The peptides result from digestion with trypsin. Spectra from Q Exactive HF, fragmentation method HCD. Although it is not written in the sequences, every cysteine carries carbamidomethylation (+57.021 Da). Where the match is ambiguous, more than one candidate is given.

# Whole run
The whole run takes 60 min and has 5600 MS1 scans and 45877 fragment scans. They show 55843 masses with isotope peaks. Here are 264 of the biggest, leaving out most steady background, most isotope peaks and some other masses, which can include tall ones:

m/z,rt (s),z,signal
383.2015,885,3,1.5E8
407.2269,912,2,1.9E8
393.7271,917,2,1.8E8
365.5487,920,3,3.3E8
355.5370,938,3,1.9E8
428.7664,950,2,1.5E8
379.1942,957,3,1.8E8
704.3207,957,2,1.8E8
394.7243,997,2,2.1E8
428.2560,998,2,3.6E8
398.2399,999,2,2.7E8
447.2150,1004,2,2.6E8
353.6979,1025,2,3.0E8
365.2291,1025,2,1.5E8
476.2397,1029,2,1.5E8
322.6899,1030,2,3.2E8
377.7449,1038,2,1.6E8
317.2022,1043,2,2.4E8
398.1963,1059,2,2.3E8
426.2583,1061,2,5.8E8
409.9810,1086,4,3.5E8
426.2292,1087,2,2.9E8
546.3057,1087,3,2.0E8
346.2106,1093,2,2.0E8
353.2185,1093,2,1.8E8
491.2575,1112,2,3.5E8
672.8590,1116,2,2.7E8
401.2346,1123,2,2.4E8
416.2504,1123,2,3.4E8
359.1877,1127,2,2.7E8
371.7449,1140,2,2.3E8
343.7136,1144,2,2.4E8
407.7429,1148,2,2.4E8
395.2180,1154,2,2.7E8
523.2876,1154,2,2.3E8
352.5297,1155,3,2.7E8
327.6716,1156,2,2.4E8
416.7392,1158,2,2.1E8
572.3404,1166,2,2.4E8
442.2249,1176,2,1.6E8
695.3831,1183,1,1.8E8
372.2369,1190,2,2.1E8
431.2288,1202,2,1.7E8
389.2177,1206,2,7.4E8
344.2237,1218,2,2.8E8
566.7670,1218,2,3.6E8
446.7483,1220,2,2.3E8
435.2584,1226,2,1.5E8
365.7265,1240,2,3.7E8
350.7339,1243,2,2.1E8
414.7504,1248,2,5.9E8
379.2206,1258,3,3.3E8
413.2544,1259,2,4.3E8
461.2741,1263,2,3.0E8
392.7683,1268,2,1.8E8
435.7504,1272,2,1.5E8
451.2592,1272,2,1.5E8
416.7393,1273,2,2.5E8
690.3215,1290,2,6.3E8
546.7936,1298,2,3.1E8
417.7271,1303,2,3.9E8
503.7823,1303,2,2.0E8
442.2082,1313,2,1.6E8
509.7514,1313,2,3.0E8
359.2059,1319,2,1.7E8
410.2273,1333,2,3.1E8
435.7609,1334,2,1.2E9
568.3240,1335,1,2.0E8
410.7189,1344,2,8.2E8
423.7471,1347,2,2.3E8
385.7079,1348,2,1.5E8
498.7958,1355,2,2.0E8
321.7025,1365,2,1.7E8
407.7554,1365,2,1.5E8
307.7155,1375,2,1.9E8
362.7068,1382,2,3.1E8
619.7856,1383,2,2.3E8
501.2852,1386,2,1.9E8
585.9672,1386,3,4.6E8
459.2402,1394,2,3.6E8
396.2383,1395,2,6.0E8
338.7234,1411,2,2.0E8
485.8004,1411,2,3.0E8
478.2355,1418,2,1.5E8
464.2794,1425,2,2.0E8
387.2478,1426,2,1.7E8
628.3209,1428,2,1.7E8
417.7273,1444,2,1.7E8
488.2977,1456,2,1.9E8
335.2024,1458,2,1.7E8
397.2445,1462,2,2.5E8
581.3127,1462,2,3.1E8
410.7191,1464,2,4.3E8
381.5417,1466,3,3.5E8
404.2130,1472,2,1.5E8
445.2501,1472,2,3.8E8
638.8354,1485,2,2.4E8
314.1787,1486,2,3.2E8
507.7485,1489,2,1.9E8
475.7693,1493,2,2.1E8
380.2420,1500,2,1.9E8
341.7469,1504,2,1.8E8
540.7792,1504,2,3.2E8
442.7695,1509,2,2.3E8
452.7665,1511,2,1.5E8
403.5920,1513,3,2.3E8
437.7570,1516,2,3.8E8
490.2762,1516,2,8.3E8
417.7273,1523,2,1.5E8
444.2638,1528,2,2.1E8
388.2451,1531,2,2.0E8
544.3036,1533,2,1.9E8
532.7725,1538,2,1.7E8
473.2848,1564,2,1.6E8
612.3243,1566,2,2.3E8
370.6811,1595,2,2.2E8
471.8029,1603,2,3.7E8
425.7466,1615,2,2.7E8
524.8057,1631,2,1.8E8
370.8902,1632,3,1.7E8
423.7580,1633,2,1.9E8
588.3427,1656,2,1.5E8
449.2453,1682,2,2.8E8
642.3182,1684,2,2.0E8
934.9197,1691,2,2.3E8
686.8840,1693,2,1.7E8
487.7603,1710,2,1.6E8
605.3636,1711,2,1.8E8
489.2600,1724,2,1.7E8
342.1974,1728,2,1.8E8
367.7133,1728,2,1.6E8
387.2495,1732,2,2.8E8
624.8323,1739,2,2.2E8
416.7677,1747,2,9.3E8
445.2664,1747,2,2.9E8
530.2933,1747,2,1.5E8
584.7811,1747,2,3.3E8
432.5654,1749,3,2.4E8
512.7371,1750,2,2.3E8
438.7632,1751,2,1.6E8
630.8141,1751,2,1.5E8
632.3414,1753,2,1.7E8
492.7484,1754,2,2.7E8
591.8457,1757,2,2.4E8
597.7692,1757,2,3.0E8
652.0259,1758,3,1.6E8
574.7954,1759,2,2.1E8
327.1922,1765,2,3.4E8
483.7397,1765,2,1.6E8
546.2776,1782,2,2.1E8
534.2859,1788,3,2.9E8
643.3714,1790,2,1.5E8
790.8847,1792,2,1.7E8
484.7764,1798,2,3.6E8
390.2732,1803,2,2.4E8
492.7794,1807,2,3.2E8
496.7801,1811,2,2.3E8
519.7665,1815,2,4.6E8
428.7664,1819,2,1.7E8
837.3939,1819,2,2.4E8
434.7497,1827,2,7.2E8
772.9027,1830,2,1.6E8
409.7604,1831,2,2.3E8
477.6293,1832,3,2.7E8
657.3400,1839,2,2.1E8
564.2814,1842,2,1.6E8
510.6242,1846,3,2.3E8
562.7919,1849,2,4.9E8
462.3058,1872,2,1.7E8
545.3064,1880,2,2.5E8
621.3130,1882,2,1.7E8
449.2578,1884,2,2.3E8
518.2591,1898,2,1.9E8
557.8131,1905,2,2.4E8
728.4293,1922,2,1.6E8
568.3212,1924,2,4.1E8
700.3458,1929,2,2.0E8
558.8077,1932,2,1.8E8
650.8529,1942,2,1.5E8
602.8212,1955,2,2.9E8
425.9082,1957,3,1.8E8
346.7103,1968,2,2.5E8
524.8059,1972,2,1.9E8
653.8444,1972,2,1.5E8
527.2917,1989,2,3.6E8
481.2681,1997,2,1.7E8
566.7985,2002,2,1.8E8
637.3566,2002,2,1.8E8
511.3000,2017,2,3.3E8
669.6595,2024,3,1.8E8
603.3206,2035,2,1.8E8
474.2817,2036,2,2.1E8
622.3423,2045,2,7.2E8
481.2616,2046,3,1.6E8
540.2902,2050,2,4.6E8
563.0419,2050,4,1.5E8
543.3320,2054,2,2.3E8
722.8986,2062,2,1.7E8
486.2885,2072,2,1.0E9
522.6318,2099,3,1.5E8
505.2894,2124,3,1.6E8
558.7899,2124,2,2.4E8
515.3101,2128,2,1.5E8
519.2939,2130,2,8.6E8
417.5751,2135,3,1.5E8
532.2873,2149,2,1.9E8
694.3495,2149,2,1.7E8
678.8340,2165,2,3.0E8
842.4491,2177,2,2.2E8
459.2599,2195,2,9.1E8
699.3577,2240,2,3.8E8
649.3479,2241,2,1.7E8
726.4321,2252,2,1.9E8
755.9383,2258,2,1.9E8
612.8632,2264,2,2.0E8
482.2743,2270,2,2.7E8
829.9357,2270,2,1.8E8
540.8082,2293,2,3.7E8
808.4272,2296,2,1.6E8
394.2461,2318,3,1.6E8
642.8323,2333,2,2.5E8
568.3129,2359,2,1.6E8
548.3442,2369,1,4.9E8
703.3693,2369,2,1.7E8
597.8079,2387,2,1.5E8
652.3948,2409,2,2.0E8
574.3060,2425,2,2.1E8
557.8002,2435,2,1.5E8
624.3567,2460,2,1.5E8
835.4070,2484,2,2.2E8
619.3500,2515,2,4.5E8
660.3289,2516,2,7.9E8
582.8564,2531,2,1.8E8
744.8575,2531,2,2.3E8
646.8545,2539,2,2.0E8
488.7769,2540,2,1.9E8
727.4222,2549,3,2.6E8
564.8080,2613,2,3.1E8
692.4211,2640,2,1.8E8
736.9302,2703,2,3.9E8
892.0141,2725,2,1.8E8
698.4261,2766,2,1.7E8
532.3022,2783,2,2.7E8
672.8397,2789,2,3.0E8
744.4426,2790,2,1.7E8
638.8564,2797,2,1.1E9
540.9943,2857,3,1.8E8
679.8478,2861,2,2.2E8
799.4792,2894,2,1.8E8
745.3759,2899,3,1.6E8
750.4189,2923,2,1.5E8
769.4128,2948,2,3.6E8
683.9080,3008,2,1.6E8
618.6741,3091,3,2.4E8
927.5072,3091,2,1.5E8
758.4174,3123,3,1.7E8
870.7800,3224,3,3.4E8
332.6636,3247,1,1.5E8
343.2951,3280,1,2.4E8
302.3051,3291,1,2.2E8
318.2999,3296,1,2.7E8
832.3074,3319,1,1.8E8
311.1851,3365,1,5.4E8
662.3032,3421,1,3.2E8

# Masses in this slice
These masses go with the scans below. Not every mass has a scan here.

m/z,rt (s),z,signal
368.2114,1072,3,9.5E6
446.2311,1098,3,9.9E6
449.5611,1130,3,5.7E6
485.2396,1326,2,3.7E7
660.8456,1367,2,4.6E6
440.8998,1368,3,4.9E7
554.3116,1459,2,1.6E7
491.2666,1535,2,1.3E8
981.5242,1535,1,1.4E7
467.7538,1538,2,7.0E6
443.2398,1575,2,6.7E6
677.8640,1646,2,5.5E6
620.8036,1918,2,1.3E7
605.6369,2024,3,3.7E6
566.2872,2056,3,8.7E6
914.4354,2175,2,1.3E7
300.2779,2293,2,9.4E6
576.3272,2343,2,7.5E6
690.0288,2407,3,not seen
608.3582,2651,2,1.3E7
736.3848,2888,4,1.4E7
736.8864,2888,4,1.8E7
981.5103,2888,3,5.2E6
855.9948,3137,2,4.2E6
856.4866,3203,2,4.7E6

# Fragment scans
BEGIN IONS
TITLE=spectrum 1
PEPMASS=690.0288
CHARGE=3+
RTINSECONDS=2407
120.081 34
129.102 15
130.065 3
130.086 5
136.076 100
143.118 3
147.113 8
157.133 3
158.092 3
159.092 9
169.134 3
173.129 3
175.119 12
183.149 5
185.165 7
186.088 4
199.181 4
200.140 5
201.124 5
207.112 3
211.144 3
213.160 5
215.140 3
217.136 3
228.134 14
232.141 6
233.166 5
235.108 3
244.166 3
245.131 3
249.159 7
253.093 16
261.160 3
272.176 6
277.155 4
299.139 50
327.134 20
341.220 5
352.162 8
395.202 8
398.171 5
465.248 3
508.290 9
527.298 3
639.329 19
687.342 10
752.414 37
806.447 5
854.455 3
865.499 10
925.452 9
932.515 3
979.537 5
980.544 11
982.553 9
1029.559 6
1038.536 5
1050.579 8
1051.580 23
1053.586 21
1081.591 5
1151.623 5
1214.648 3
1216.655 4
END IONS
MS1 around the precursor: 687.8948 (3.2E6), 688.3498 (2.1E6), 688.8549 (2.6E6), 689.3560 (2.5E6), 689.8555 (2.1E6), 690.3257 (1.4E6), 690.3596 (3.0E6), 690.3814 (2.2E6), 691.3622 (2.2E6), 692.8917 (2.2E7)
Peak identities:
| m/z | ion |
|---|---|
| 147.113 | y1 |
| 806.447 | y8 |
| 253.093 | b2 |
| 352.162 | b3 |
| 465.248 | b4 |
| 129.102 | y1-H2O |
| 130.086 | y1-NH3 |
| 200.140 | y2-H2O |
| 201.124 | y2-NH3 |
| 120.081 | imm. F |
First choice: DHVLLFNDAHVLMSSLGAK with an M+1 precursor
Confidence: 75%
Lower-ranked matches: something unlisted [25%]

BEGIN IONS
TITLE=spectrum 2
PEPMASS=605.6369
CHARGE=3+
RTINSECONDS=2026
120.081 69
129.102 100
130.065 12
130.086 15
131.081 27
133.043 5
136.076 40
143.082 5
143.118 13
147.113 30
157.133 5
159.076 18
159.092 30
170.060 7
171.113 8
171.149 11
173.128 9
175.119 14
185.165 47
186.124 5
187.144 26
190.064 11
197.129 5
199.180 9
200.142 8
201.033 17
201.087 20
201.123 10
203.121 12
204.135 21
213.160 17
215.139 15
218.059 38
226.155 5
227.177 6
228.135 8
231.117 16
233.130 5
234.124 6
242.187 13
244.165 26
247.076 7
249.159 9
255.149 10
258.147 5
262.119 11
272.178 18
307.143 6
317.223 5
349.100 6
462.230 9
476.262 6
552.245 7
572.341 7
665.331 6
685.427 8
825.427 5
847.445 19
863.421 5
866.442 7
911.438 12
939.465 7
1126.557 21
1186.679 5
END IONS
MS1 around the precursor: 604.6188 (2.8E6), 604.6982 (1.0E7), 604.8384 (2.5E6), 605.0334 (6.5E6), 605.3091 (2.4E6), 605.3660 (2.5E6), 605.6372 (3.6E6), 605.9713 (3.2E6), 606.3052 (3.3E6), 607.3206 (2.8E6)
Peak identities:
| m/z | ion |
|---|---|
| 147.113 | y1 |
| 462.230 | y3 |
| 866.442 | y7 |
| 1126.557 | y9 |
| 218.059 | b2 |
| 349.100 | b3 |
| 129.102 | y1-H2O |
| 130.086 | y1-NH3 |
| 258.147 | y2-H2O |
| 190.064 | a2 |
| 552.245 | internal PYGYA |
| 665.331 | internal PYGYAI |
| 133.043 | imm. C(cam) |
| 136.076 | imm. Y |
| 159.092 | imm. W |
First choice: GCMVIKPYGYAIWEK
Confidence: 90%
Lower-ranked matches: nothing close

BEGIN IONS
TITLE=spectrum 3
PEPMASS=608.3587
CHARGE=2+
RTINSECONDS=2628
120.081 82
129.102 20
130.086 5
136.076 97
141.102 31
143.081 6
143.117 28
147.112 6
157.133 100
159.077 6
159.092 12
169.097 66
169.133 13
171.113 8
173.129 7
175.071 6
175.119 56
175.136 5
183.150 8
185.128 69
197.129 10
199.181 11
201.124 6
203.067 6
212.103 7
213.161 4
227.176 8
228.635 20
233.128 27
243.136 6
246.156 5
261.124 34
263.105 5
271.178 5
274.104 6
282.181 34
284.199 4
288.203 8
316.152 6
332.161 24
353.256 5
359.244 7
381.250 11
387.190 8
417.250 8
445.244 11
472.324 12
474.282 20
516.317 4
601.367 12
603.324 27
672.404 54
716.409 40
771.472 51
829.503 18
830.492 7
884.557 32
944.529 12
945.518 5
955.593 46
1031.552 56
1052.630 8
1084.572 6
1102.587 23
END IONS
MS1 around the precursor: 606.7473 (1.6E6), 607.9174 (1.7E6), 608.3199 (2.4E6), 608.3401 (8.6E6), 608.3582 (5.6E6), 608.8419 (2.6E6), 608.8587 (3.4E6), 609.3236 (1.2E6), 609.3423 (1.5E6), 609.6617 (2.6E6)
Peak identities:
| m/z | ion |
|---|---|
| 175.119 | y1 |
| 246.156 | y2 |
| 359.244 | y3 |
| 472.324 | y4 |
| 601.367 | y5 |
| 672.404 | y6 |
| 771.472 | y7 |
| 884.557 | y8 |
| 955.593 | y9 |
| 261.124 | b2 |
| 332.161 | b3 |
| 445.244 | b4 |
| 233.128 | a2 |
| 417.250 | a4 |
| 282.181 | internal PAL |
| 284.199 | internal ALV |
| 381.250 | internal PALV |
| 136.076 | imm. Y |
First choice: YPALVAELLAR
Confidence: 99%
Lower-ranked matches: nothing close
Probable second peptide in the scan: LASDLLEWIR [z=2] - b2 185.128, y2 288.203, b4 387.190, y3 474.282, y4 603.324, y5 716.409, y8 1031.552, y9 1102.587

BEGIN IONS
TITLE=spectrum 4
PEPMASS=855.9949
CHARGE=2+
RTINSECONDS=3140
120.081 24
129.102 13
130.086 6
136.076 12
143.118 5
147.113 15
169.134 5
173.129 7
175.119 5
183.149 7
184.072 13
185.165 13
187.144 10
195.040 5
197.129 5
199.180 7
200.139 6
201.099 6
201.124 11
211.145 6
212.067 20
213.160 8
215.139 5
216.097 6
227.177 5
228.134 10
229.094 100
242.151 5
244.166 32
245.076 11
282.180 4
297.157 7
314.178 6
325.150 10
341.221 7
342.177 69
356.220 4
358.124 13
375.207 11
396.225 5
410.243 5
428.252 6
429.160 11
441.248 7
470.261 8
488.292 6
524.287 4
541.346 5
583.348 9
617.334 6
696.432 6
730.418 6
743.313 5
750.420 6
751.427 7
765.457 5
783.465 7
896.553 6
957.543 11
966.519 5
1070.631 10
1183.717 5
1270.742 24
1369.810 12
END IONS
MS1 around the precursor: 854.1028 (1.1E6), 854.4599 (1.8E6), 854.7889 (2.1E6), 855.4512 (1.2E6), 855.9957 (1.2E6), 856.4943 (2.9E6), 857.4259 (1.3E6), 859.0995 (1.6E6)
Peak identities:
| m/z | ion |
|---|---|
| 147.113 | y1 |
| 244.166 | y2 |
| 375.207 | y3 |
| 488.292 | y4 |
| 617.334 | y5 |
| 730.418 | y6 |
| 957.543 | y8 |
| 1070.631 | y9 |
| 1183.717 | y10 |
| 1270.742 | y11 |
| 1369.810 | y12 |
| 229.094 | b2 |
| 342.177 | b3 |
| 441.248 | b4 |
| 129.102 | y1-H2O |
| 130.086 | y1-NH3 |
| 583.348 | y10-H2O++ |
| 212.067 | b2-NH3 |
| 325.150 | b3-NH3 |
| 201.099 | a2 |
| 314.178 | a3 |
| 173.129 | internal SL-CO |
| 185.165 | internal LV-CO |
| 199.180 | internal LI-CO |
| 200.139 | internal NL-CO |
| 201.124 | internal SL |
| 213.160 | internal LV |
| 227.177 | internal LI |
| 228.134 | internal NL |
| 341.221 | internal LIN |
| 356.220 | internal LLE |
| 428.252 | internal SLIN |
| 470.261 | internal NLLE |
First choice: NNLVSLINLLELMPK
Confidence: 99%
Lower-ranked matches: nothing close

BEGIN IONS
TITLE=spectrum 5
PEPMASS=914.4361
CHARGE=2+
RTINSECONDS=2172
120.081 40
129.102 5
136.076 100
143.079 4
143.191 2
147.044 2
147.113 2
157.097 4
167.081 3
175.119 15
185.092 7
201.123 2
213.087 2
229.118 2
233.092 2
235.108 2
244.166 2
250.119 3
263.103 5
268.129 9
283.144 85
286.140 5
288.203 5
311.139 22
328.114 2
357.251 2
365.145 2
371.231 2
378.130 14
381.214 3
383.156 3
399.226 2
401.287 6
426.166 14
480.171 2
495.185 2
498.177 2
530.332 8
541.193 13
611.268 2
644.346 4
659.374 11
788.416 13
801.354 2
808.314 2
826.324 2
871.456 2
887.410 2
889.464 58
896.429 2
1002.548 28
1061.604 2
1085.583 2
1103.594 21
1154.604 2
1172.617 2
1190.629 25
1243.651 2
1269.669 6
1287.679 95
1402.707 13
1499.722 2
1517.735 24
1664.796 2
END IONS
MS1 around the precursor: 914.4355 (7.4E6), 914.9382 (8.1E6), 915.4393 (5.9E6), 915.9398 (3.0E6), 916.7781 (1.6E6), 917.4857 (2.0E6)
Peak identities:
| m/z | ion |
|---|---|
| 175.119 | y1 |
| 288.203 | y2 |
| 530.332 | y4 |
| 659.374 | y5 |
| 788.416 | y6 |
| 889.464 | y7 |
| 1002.548 | y8 |
| 1103.594 | y9 |
| 1190.629 | y10 |
| 1287.679 | y11 |
| 644.346 | y11++ |
| 1402.707 | y12 |
| 1517.735 | y13 |
| 1664.796 | y14 |
| 311.139 | b2 |
| 426.166 | b3 |
| 541.193 | b4 |
| 826.324 | b7 |
| 871.456 | y7-H2O |
| 1085.583 | y9-H2O |
| 1172.617 | y10-H2O |
| 1269.669 | y11-H2O |
| 1499.722 | y13-H2O |
| 808.314 | b7-H2O |
| 283.144 | a2 |
| 157.097 | internal PS-CO |
| 167.081 | internal PS-H2O |
| 185.092 | internal PS |
| 213.087 | internal DP |
| 235.108 | internal FD-CO |
| 263.103 | internal FD |
| 268.129 | internal PST-H2O |
| 286.140 | internal PST |
| 328.114 | internal DDP |
| 378.130 | internal FDD |
| 399.226 | internal PSTI |
| 120.081 | imm. F |
| 136.076 | imm. Y |
First choice: YFDDPSTITEEE[Methyl]VLR
Confidence: 40%
Lower-ranked matches: something unlisted [60%]

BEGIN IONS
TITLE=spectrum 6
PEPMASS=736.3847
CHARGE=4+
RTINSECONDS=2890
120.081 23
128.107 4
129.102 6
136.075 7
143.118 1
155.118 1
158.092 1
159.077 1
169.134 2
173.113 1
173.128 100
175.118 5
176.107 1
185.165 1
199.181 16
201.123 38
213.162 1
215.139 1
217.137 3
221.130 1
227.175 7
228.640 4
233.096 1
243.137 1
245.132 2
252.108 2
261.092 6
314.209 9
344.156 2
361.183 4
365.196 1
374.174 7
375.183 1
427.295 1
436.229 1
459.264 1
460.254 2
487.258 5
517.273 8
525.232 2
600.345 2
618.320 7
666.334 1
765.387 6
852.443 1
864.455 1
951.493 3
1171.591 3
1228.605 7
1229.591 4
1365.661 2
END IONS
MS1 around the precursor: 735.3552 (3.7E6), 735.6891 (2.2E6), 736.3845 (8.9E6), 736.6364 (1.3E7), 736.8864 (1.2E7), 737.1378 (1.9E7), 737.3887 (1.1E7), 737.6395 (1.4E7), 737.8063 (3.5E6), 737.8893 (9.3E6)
Peak identities:
| m/z | ion |
|---|---|
| 175.118 | y1 |
| 361.183 | y3 |
| 460.254 | y4 |
| 517.273 | y5 |
| 618.320 | y6 |
| 765.387 | y7 |
| 864.455 | y8 |
| 951.493 | y9 |
| 1171.591 | y11 |
| 1228.605 | y12 |
| 1365.661 | y13 |
| 201.123 | b2 |
| 314.209 | b3 |
| 427.295 | b4 |
| 158.092 | y1-NH3 |
| 344.156 | y3-NH3 |
| 173.128 | a2 |
| 159.077 | internal TG |
| 185.165 | internal VL-CO |
| 199.181 | internal LI-CO |
| 213.162 | internal VL |
| 217.137 | internal IM-CO |
| 227.175 | internal LI |
| 233.096 | internal ME-CO |
| 245.132 | internal IM |
| 252.108 | internal HN |
| 261.092 | internal ME |
| 365.196 | internal IHN |
| 374.174 | internal IME |
| 436.229 | internal HNIA |
| 487.258 | internal LIME |
| 120.081 | imm. F |
| 136.075 | imm. Y |
First choice: TVLIMELIHNIATQHGGYSVFTGVGER
Confidence: 99%
Lower-ranked matches: nothing close

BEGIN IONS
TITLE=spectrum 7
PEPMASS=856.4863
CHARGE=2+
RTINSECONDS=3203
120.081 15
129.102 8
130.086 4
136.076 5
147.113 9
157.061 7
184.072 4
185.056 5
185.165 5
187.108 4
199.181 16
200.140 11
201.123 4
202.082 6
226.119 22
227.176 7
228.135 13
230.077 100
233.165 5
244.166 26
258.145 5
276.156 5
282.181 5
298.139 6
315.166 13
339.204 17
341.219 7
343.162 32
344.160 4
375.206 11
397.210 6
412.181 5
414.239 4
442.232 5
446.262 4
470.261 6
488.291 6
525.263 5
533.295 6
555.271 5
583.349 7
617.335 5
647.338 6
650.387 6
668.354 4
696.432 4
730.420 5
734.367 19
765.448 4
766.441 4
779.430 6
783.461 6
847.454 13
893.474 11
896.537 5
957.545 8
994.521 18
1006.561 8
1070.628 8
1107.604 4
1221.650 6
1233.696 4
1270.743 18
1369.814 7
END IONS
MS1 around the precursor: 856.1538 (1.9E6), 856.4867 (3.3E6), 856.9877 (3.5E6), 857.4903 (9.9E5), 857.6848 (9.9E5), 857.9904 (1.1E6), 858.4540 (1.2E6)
Relative to scan 4, this peptide measures about 0.98 Da heavier. Recurring here: scan 4's y3, y4, y5, y6, y8, y9, y11 and y12. Moved by the same mass: that scan's b2 to 230.077, b3 to 343.162, b4 to 442.232.
Peak identities:
| m/z | ion |
|---|---|
| 147.113 | y1 |
| 244.166 | y2 |
| 375.206 | y3 |
| 488.291 | y4 |
| 617.335 | y5 |
| 730.420 | y6 |
| 957.545 | y8 |
| 1070.628 | y9 |
| 1270.743 | y11 |
| 1369.814 | y12 |
| 230.077 | b2 |
| 343.162 | b3 |
| 442.232 | b4 |
| 129.102 | y1-H2O |
| 130.086 | y1-NH3 |
| 202.082 | a2 |
| 315.166 | a3 |
| 414.239 | a4 |
| 187.108 | internal VS |
| 199.181 | internal LI-CO |
| 200.140 | internal IN-CO |
| 201.123 | internal SL |
| 227.176 | internal LI |
| 228.135 | internal IN |
| 341.219 | internal LIN |
| 470.261 | internal NLLE |
First choice: NN[Deamidated]LVSLINLLELMPK
Confidence: 55%
Lower-ranked matches: N[Deamidated]NLVSLINLLELMPK [45%]
The site of the modification is ambiguous.

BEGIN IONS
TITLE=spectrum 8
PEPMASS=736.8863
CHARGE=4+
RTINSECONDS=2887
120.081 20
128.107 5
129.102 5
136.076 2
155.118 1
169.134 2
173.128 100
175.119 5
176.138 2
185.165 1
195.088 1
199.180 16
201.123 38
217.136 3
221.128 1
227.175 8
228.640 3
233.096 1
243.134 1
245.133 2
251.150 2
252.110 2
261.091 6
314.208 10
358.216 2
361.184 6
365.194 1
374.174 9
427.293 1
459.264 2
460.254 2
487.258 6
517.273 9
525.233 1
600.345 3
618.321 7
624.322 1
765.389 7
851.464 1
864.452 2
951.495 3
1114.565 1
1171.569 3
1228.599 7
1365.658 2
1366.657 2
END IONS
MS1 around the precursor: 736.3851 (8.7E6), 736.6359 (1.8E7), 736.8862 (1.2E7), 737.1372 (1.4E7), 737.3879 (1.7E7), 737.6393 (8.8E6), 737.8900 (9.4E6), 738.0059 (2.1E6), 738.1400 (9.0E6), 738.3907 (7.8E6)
Peak identities:
| m/z | ion |
|---|---|
| 175.119 | y1 |
| 361.184 | y3 |
| 460.254 | y4 |
| 517.273 | y5 |
| 618.321 | y6 |
| 765.389 | y7 |
| 864.452 | y8 |
| 951.495 | y9 |
| 1114.565 | y10 |
| 1171.569 | y11 |
| 1228.599 | y12 |
| 1365.658 | y13 |
| 201.123 | b2 |
| 314.208 | b3 |
| 427.293 | b4 |
| 173.128 | a2 |
| 195.088 | internal HG |
| 199.180 | internal LI-CO |
| 217.136 | internal IM-CO |
| 227.175 | internal LI |
| 233.096 | internal ME-CO |
| 243.134 | internal EL |
| 245.133 | internal IM |
| 251.150 | internal IH |
| 252.110 | internal HN |
| 261.091 | internal ME |
| 358.216 | internal LIM |
| 365.194 | internal IHN |
| 374.174 | internal IME |
| 487.258 | internal LIME |
| 120.081 | imm. F |
| 136.076 | imm. Y |
| 1366.657 | y13 iso1 |
First choice: TVLIMELIHNIATQHGGYSVFTGVGER with an M+2 precursor
Confidence: 98%
Lower-ranked matches: nothing close

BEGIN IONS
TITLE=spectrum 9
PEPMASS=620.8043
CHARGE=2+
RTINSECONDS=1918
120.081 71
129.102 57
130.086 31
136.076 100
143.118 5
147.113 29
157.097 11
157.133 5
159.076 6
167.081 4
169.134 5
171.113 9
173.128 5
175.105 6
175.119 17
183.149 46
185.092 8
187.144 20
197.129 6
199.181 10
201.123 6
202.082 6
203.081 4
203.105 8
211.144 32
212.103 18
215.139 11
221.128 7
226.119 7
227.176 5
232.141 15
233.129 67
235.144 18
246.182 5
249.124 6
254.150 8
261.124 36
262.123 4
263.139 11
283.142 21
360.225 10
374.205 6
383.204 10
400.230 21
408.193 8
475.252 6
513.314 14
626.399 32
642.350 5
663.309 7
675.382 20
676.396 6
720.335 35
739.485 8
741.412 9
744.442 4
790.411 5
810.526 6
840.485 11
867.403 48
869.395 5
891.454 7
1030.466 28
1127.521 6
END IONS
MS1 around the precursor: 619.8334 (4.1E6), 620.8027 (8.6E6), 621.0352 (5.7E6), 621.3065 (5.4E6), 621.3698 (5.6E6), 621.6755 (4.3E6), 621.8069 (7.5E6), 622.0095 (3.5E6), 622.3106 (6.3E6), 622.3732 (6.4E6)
Peak identities:
| m/z | ion |
|---|---|
| 147.113 | y1 |
| 246.182 | y2 |
| 360.225 | y3 |
| 475.252 | y4 |
| 663.309 | y6 |
| 720.335 | y7 |
| 867.403 | y8 |
| 1030.466 | y9 |
| 1127.521 | y10 |
| 211.144 | b2 |
| 374.205 | b3 |
| 129.102 | y1-H2O |
| 130.086 | y1-NH3 |
| 183.149 | a2 |
| 233.129 | internal PY-CO |
| 261.124 | internal PY |
| 408.193 | internal PYF |
| 120.081 | imm. F |
| 136.076 | imm. Y |
First choice: LPYFGGMDNVK
Confidence: 99%
Lower-ranked matches: nothing close
Probable second peptide in the scan: VKVEGEVVPNAILIPQR [z=3] - y1 175.119, y3 400.230, y4 513.314, y5 626.399, b6 642.350, y6 739.485, b7 741.412, y7 810.526, b8 840.485

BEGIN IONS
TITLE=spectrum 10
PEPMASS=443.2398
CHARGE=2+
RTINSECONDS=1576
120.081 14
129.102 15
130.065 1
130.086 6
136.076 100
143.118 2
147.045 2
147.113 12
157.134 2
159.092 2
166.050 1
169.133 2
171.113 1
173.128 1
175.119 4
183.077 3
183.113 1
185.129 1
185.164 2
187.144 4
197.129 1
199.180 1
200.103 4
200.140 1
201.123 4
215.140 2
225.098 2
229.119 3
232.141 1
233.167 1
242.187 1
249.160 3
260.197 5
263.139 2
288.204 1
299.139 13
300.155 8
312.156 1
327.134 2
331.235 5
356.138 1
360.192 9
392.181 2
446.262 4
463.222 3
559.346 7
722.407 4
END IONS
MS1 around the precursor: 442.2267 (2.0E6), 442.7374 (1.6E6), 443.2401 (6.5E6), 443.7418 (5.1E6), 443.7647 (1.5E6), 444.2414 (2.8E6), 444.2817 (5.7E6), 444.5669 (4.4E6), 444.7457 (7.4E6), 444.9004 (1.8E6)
Peak identities:
| m/z | ion |
|---|---|
| 147.113 | y1 |
| 260.197 | y2 |
| 331.235 | y3 |
| 446.262 | y4 |
| 559.346 | y5 |
| 722.407 | y6 |
| 327.134 | b2 |
| 129.102 | y1-H2O |
| 130.086 | y1-NH3 |
| 242.187 | y2-H2O |
| 299.139 | a2 |
| 157.134 | internal AL-CO |
| 185.129 | internal AL |
| 201.123 | internal ID-CO |
| 229.119 | internal ID |
| 300.155 | internal IDA |
| 392.181 | internal YID |
| 463.222 | internal YIDA |
| 136.076 | imm. Y |
First choice: YYIDALK
Confidence: 95%
Lower-ranked matches: nothing close

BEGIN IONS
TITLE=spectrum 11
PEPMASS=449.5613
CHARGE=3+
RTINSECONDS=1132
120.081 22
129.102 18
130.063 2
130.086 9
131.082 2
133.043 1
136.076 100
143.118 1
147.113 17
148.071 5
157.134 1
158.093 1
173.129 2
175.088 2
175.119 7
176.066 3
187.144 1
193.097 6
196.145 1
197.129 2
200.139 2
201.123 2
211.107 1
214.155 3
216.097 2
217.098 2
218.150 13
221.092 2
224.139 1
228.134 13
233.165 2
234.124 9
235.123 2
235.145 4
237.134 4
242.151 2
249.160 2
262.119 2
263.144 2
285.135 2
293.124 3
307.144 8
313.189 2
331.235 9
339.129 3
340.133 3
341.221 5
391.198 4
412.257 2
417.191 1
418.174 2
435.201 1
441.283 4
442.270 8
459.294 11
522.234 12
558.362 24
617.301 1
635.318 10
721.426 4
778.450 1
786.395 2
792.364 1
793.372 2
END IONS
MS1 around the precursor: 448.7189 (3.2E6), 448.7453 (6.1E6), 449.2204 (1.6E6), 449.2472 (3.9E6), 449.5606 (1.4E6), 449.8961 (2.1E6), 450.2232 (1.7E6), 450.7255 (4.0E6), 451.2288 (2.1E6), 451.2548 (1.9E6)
Peak identities:
| m/z | ion |
|---|---|
| 147.113 | y1 |
| 786.395 | y7 |
| 617.301 | y10++ |
| 792.364 | b6 |
| 129.102 | y1-H2O |
| 130.086 | y1-NH3 |
| 249.160 | a2 |
| 120.081 | imm. F |
| 133.043 | imm. C(cam) |
| 136.076 | imm. Y |
First choice: IYFHCAITGHK
Confidence: 30%
Lower-ranked matches: something unlisted [70%]

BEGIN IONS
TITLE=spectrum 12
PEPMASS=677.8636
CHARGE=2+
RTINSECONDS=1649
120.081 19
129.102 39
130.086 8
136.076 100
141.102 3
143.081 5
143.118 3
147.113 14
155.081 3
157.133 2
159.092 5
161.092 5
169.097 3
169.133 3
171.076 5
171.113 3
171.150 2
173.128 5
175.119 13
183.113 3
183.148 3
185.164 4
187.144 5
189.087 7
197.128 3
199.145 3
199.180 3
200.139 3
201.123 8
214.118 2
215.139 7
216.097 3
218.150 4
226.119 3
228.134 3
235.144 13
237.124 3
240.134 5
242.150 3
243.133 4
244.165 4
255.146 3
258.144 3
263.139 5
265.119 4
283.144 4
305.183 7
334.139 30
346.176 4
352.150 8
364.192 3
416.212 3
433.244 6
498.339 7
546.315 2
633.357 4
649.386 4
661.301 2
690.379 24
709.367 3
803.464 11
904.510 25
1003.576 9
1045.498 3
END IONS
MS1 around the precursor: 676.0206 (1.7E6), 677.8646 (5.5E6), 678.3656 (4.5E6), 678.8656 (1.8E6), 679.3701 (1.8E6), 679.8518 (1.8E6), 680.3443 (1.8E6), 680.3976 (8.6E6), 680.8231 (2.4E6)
Peak identities:
| m/z | ion |
|---|---|
| 147.113 | y1 |
| 218.150 | y2 |
| 305.183 | y3 |
| 433.244 | y4 |
| 633.357 | y6 |
| 690.379 | y7 |
| 803.464 | y8 |
| 904.510 | y9 |
| 1003.576 | y10 |
| 189.087 | b2 |
| 352.150 | b3 |
| 129.102 | y1-H2O |
| 130.086 | y1-NH3 |
| 200.139 | y2-H2O |
| 201.123 | y2-NH3 |
| 416.212 | y4-NH3 |
| 171.076 | b2-H2O |
| 334.139 | b3-H2O |
| 161.092 | a2 |
| 143.118 | internal LG-CO |
| 171.113 | internal LG |
| 187.144 | internal TL-CO |
| 197.128 | internal TL-H2O |
| 215.139 | internal TL |
| 216.097 | internal QS |
| 235.144 | internal YV-CO |
| 237.124 | internal TY-CO |
| 240.134 | internal LGS-H2O |
| 242.150 | internal LQ |
| 258.144 | internal LGS |
| 263.139 | internal YV |
| 265.119 | internal TY |
| 136.076 | imm. Y |
First choice: STYVTLGSLQSAK
Confidence: 99%
Lower-ranked matches: nothing close

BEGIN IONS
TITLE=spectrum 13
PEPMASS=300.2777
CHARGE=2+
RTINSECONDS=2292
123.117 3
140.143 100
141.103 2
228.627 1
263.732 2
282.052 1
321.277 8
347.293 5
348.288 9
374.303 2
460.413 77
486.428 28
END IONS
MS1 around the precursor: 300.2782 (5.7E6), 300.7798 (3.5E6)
Peak identities: none
First choice: unassigned

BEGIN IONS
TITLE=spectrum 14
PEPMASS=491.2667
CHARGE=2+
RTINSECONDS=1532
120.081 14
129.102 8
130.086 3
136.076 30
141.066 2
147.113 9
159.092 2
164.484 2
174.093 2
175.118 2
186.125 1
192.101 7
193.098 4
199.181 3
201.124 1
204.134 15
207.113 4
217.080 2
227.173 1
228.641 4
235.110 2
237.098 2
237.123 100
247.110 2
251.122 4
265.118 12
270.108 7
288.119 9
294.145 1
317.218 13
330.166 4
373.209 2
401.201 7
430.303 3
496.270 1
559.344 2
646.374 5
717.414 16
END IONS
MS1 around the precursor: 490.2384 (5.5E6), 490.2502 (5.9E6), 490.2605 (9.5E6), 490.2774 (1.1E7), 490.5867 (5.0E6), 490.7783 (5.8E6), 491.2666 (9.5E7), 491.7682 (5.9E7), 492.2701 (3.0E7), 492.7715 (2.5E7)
Peak identities:
| m/z | ion |
|---|---|
| 147.113 | y1 |
| 204.134 | y2 |
| 317.218 | y3 |
| 430.303 | y4 |
| 559.344 | y5 |
| 646.374 | y6 |
| 717.414 | y7 |
| 265.118 | b2 |
| 129.102 | y1-H2O |
| 130.086 | y1-NH3 |
| 186.125 | y2-H2O |
| 247.110 | b2-H2O |
| 237.123 | a2 |
| 207.113 | internal YA-CO |
| 217.080 | internal SE |
| 235.110 | internal YA |
| 270.108 | internal ASE-H2O |
| 288.119 | internal ASE |
| 330.166 | internal SEI |
| 401.201 | internal ASEI |
| 136.076 | imm. Y |
First choice: TYASEILGK
Confidence: 99%
Lower-ranked matches: nothing close

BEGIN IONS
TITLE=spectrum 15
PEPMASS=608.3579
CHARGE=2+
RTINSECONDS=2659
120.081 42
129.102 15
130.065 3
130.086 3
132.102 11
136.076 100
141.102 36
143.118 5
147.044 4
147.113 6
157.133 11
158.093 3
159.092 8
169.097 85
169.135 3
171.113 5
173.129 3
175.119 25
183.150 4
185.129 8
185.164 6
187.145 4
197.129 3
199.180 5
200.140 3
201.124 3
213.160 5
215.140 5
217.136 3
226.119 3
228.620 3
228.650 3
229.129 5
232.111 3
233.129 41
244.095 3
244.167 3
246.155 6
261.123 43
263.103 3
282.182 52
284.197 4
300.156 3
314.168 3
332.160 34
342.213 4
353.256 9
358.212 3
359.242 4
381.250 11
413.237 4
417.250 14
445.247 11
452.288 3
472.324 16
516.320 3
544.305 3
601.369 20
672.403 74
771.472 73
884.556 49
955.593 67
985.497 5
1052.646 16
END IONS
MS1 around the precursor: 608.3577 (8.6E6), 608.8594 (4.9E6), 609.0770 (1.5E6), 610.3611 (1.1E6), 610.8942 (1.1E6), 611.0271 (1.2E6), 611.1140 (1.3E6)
The same precursor as scan 3. Recurring here: that scan's y2, y3, y4, y5, y6, y7, y8 and y9.
Peak identities:
| m/z | ion |
|---|---|
| 175.119 | y1 |
| 246.155 | y2 |
| 359.242 | y3 |
| 472.324 | y4 |
| 601.369 | y5 |
| 672.403 | y6 |
| 771.472 | y7 |
| 884.556 | y8 |
| 955.593 | y9 |
| 1052.646 | y10 |
| 261.123 | b2 |
| 332.160 | b3 |
| 445.247 | b4 |
| 158.093 | y1-NH3 |
| 229.129 | y2-NH3 |
| 342.213 | y3-NH3 |
| 233.129 | a2 |
| 417.250 | a4 |
| 141.102 | internal PA-CO |
| 143.118 | internal VA-CO |
| 157.133 | internal AL-CO |
| 169.097 | internal PA |
| 171.113 | internal VA |
| 185.129 | internal AL |
| 185.164 | internal LV-CO |
| 213.160 | internal LV |
| 282.182 | internal PAL |
| 284.197 | internal ALV |
| 300.156 | internal VAE |
| 381.250 | internal PALV |
| 413.237 | internal LVAE |
| 452.288 | internal PALVA |
| 136.076 | imm. Y |
First choice: YPALVAELLAR
Confidence: 99%
Lower-ranked matches: nothing close

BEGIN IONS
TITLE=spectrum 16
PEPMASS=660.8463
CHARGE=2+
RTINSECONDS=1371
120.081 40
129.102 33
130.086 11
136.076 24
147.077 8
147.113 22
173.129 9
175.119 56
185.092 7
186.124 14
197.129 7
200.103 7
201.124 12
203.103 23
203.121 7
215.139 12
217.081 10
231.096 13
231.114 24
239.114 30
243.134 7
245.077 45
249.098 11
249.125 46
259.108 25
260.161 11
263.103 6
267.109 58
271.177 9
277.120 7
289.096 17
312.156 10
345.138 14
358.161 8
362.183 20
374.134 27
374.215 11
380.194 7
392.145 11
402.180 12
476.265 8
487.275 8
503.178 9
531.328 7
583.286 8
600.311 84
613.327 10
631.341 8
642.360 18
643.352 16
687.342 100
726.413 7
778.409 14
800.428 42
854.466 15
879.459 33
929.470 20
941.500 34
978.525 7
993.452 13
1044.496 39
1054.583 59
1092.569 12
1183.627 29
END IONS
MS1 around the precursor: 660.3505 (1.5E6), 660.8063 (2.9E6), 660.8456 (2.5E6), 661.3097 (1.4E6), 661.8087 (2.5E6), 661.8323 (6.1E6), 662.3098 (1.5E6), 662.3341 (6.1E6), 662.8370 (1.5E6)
Peak identities:
| m/z | ion |
|---|---|
| 175.119 | y1 |
| 476.265 | y4 |
| 613.327 | y5 |
| 726.413 | y6 |
| 854.466 | y8 |
| 941.500 | y9 |
| 1054.583 | y10 |
| 1183.627 | y11 |
| 267.109 | b2 |
| 380.194 | b3 |
| 249.098 | b2-H2O |
| 362.183 | b3-H2O |
| 239.114 | a2 |
First choice: HELSGALHGLMR
Confidence: 99%
Lower-ranked matches: nothing close

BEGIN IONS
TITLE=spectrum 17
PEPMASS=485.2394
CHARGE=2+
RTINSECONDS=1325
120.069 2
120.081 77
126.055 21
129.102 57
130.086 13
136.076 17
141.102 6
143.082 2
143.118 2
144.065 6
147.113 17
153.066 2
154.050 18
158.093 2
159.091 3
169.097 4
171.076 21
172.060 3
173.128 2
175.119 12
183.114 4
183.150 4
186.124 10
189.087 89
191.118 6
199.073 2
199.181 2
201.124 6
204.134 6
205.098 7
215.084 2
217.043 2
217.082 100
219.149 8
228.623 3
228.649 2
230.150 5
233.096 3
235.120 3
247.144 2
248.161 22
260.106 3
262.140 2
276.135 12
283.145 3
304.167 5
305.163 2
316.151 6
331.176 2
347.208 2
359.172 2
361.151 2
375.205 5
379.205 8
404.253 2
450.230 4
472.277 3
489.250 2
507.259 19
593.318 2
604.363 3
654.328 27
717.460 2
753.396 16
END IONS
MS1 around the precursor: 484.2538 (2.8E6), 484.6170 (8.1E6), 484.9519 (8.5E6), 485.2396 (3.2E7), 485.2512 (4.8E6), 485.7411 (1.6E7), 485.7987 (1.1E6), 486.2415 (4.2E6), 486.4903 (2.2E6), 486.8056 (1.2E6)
Peak identities:
| m/z | ion |
|---|---|
| 147.113 | y1 |
| 248.161 | y2 |
| 379.205 | y3 |
| 507.259 | y5 |
| 654.328 | y6 |
| 753.396 | y7 |
| 217.082 | b2 |
| 316.151 | b3 |
| 129.102 | y1-H2O |
| 130.086 | y1-NH3 |
| 230.150 | y2-H2O |
| 489.250 | y5-H2O |
| 199.073 | b2-H2O |
| 189.087 | a2 |
| 205.098 | internal FG |
| 215.084 | internal MT-H2O |
| 219.149 | internal VF-CO |
| 233.096 | internal MT |
| 247.144 | internal VF |
| 260.106 | internal GAM |
| 276.135 | internal FGA |
| 304.167 | internal VFG |
| 361.151 | internal GAMT |
| 375.205 | internal VFGA |
| 120.081 | imm. F |
First choice: SEVFGAMTK
Confidence: 99%
Lower-ranked matches: nothing close

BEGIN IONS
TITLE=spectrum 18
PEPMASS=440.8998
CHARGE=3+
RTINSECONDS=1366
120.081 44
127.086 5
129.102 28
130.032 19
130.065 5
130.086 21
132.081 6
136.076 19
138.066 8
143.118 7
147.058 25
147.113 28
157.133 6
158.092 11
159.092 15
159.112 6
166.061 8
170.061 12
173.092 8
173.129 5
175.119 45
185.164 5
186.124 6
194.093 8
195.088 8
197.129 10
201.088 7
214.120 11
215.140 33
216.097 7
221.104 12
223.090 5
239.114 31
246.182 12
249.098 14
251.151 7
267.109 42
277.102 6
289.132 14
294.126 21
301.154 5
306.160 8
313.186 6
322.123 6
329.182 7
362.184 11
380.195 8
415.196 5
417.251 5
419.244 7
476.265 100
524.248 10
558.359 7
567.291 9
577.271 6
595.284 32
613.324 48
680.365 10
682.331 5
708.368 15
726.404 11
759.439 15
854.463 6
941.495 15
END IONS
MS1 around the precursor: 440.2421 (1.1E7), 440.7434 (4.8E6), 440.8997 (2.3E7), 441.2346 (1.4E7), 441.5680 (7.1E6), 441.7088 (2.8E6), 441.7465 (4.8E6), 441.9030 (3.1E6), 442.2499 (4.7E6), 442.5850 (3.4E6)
Same neutral mass as scan 16, at another charge and at about the same time. The peaks in common include that scan's b2, b3, y1, y4, y5, y6, y8 and y9.
Peak identities:
| m/z | ion |
|---|---|
| 175.119 | y1 |
| 306.160 | y2 |
| 419.244 | y3 |
| 476.265 | y4 |
| 613.324 | y5 |
| 726.404 | y6 |
| 854.463 | y8 |
| 941.495 | y9 |
| 267.109 | b2 |
| 380.195 | b3 |
| 524.248 | b5 |
| 595.284 | b6 |
| 708.368 | b7 |
| 158.092 | y1-NH3 |
| 289.132 | y2-NH3 |
| 249.098 | b2-H2O |
| 362.184 | b3-H2O |
| 577.271 | b6-H2O |
| 239.114 | a2 |
| 567.291 | a6 |
| 195.088 | internal HG |
| 216.097 | internal SGA |
| 251.151 | internal LH |
| 329.182 | internal LSGA |
First choice: HELSGALHGLMR
Confidence: 99%
Lower-ranked matches: nothing close

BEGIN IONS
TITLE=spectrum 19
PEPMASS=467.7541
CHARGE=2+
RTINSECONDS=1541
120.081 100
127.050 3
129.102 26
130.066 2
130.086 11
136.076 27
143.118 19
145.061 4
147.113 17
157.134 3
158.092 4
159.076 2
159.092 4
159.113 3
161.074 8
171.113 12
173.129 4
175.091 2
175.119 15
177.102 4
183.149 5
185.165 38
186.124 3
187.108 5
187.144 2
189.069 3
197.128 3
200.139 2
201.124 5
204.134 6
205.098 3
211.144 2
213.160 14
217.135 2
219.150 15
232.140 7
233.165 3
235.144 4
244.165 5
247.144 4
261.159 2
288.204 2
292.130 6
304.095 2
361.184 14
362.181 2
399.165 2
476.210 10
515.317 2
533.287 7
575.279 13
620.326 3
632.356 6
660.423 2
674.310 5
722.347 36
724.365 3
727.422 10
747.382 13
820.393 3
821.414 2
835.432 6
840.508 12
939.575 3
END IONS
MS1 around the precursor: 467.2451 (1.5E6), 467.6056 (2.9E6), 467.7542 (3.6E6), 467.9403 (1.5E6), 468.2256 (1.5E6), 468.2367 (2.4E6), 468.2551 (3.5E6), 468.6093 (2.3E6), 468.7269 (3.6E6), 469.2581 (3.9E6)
Peak identities:
| m/z | ion |
|---|---|
| 175.119 | y1 |
| 232.140 | y2 |
| 361.184 | y3 |
| 476.210 | y4 |
| 575.279 | y5 |
| 722.347 | y6 |
| 835.432 | y7 |
| 213.160 | b2 |
| 158.092 | y1-NH3 |
| 185.165 | a2 |
| 219.150 | internal FV-CO |
| 233.165 | internal LF-CO |
| 247.144 | internal FV |
| 261.159 | internal LF |
| 120.081 | imm. F |
First choice: VLFVDEGR
Confidence: 99%
Lower-ranked matches: nothing close

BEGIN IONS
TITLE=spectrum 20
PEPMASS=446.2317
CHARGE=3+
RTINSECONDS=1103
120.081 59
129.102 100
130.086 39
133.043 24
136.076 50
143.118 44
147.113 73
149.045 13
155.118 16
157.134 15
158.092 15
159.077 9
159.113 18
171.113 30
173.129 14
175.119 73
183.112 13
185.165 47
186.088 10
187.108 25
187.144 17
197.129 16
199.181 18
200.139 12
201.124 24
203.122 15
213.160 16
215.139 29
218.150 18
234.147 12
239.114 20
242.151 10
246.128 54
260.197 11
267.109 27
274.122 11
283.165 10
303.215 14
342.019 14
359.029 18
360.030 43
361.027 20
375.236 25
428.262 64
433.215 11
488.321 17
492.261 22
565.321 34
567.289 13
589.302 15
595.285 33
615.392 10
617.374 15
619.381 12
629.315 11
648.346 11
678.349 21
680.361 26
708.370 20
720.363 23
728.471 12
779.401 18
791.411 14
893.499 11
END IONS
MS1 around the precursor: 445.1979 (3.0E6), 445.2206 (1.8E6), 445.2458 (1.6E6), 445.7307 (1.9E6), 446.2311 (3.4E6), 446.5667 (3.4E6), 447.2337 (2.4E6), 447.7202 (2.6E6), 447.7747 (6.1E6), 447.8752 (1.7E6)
Compared with scan 16, the neutral mass is about 16.00 Da heavier. The peaks in common include that scan's b2 and y1. Moved by the same mass: that scan's y4 to 492.261, y5 to 629.315.
Peak identities:
| m/z | ion |
|---|---|
| 175.119 | y1 |
| 492.261 | y4 |
| 629.315 | y5 |
| 267.109 | b2 |
| 595.285 | b6 |
| 708.370 | b7 |
| 158.092 | y1-NH3 |
| 428.262 | y4-CH4SO |
| 565.321 | y5-CH4SO |
| 893.499 | y9-CH4SO |
| 239.114 | a2 |
| 567.289 | a6 |
First choice: HELSGALHGLM[Oxidation]R
Confidence: 90%
Lower-ranked matches: nothing close

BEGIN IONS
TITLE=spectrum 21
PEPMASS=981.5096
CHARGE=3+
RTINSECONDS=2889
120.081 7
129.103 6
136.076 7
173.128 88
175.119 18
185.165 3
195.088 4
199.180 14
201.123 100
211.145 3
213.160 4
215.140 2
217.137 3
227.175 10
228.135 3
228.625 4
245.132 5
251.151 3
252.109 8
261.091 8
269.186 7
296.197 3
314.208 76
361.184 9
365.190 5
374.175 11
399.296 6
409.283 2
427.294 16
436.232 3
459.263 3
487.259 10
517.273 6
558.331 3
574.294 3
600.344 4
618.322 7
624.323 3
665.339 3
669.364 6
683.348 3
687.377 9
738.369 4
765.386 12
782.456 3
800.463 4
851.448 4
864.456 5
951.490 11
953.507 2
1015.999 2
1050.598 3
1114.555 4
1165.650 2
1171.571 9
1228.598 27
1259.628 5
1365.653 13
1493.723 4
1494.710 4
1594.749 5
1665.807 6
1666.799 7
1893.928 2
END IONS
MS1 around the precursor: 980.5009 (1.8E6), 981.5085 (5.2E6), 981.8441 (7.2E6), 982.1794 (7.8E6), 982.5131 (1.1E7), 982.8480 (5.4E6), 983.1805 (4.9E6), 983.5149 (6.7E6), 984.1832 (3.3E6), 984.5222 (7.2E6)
Same neutral mass as scan 6, in a different charge state and at about the same time. Recurring here: that scan's y5, y6, y7, y8, y9, y11, y12 and y13.
Peak identities:
| m/z | ion |
|---|---|
| 175.119 | y1 |
| 361.184 | y3 |
| 517.273 | y5 |
| 618.322 | y6 |
| 765.386 | y7 |
| 864.456 | y8 |
| 951.490 | y9 |
| 1114.555 | y10 |
| 1171.571 | y11 |
| 1228.598 | y12 |
| 1365.653 | y13 |
| 1493.723 | y14 |
| 1594.749 | y15 |
| 1665.807 | y16 |
| 201.123 | b2 |
| 314.208 | b3 |
| 427.294 | b4 |
| 558.331 | b5 |
| 687.377 | b6 |
| 800.463 | b7 |
| 1050.598 | b9 |
| 296.197 | b3-H2O |
| 409.283 | b4-H2O |
| 669.364 | b6-H2O |
| 782.456 | b7-H2O |
| 173.128 | a2 |
| 399.296 | a4 |
| 185.165 | internal VL-CO |
| 195.088 | internal HG |
| 199.180 | internal LI-CO |
| 213.160 | internal VL |
| 217.137 | internal IM-CO |
| 227.175 | internal LI |
| 228.135 | internal NI |
| 245.132 | internal IM |
| 251.151 | internal IH |
| 252.109 | internal HN |
| 261.091 | internal ME |
| 374.175 | internal IME |
| 436.232 | internal HNIA |
| 487.259 | internal LIME |
| 120.081 | imm. F |
| 136.076 | imm. Y |
| 1666.799 | y16 iso1 |
First choice: TVLIMELIHNIATQHGGYSVFTGVGER
Confidence: 99%
Lower-ranked matches: nothing close

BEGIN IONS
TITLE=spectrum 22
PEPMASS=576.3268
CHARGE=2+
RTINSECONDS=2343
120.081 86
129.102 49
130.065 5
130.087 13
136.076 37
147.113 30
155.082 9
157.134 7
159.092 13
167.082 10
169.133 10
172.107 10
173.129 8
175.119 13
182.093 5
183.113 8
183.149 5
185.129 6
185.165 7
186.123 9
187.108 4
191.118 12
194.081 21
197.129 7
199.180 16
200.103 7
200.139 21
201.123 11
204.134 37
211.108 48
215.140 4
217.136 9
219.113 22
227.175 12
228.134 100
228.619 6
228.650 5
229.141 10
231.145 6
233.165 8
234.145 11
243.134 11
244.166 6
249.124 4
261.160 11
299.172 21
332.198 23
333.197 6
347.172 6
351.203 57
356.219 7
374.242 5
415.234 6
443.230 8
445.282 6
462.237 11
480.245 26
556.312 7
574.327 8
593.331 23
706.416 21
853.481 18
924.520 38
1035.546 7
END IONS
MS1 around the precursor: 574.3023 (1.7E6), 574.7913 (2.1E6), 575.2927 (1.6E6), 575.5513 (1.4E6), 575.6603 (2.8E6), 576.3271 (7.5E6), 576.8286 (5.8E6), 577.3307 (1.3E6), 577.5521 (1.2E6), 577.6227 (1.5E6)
Peak identities:
| m/z | ion |
|---|---|
| 147.113 | y1 |
| 204.134 | y2 |
| 351.203 | y3 |
| 480.245 | y4 |
| 593.331 | y5 |
| 706.416 | y6 |
| 853.481 | y7 |
| 924.520 | y8 |
| 228.134 | b2 |
| 299.172 | b3 |
| 129.102 | y1-H2O |
| 130.087 | y1-NH3 |
| 186.123 | y2-H2O |
| 187.108 | y2-NH3 |
| 462.237 | y4-H2O |
| 1035.546 | y9-NH3 |
| 211.108 | b2-NH3 |
| 200.139 | a2 |
| 172.107 | internal QA-CO |
| 191.118 | internal AF-CO |
| 199.180 | internal LL-CO |
| 200.103 | internal QA |
| 215.140 | internal LE-CO |
| 219.113 | internal AF |
| 227.175 | internal LL |
| 233.165 | internal FL-CO |
| 243.134 | internal LE |
| 261.160 | internal FL |
| 332.198 | internal AFL |
| 347.172 | internal QAF |
| 356.219 | internal LLE |
| 374.242 | internal FLL |
| 445.282 | internal AFLL |
| 120.081 | imm. F |
First choice: VQAFLLEFGK
Confidence: 99%
Lower-ranked matches: nothing close

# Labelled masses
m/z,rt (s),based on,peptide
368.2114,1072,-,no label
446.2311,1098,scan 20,HELSGALHGLM[Oxidation]R
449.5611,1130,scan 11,IYFHCAITGHK (only a guess)
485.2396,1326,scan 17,SEVFGAMTK
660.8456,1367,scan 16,HELSGALHGLMR
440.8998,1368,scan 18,HELSGALHGLMR
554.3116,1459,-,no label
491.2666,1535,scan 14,TYASEILGK
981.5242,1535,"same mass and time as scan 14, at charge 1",TYASEILGK
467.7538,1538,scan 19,VLFVDEGR
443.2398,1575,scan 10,YYIDALK
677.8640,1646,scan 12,STYVTLGSLQSAK
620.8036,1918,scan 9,LPYFGGMDNVK
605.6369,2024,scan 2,GCMVIKPYGYAIWEK
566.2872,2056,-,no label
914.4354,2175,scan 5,YFDDPSTITEEE[Methyl]VLR (only a guess)
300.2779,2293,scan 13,no label
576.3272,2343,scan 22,VQAFLLEFGK
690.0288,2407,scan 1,DHVLLFNDAHVLMSSLGAK with an M+1 precursor (uncertain)
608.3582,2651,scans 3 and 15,YPALVAELLAR
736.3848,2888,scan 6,TVLIMELIHNIATQHGGYSVFTGVGER
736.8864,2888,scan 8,TVLIMELIHNIATQHGGYSVFTGVGER with an M+2 precursor
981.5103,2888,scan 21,TVLIMELIHNIATQHGGYSVFTGVGER
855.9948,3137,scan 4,NNLVSLINLLELMPK
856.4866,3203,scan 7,NN[Deamidated]LVSLINLLELMPK (site uncertain)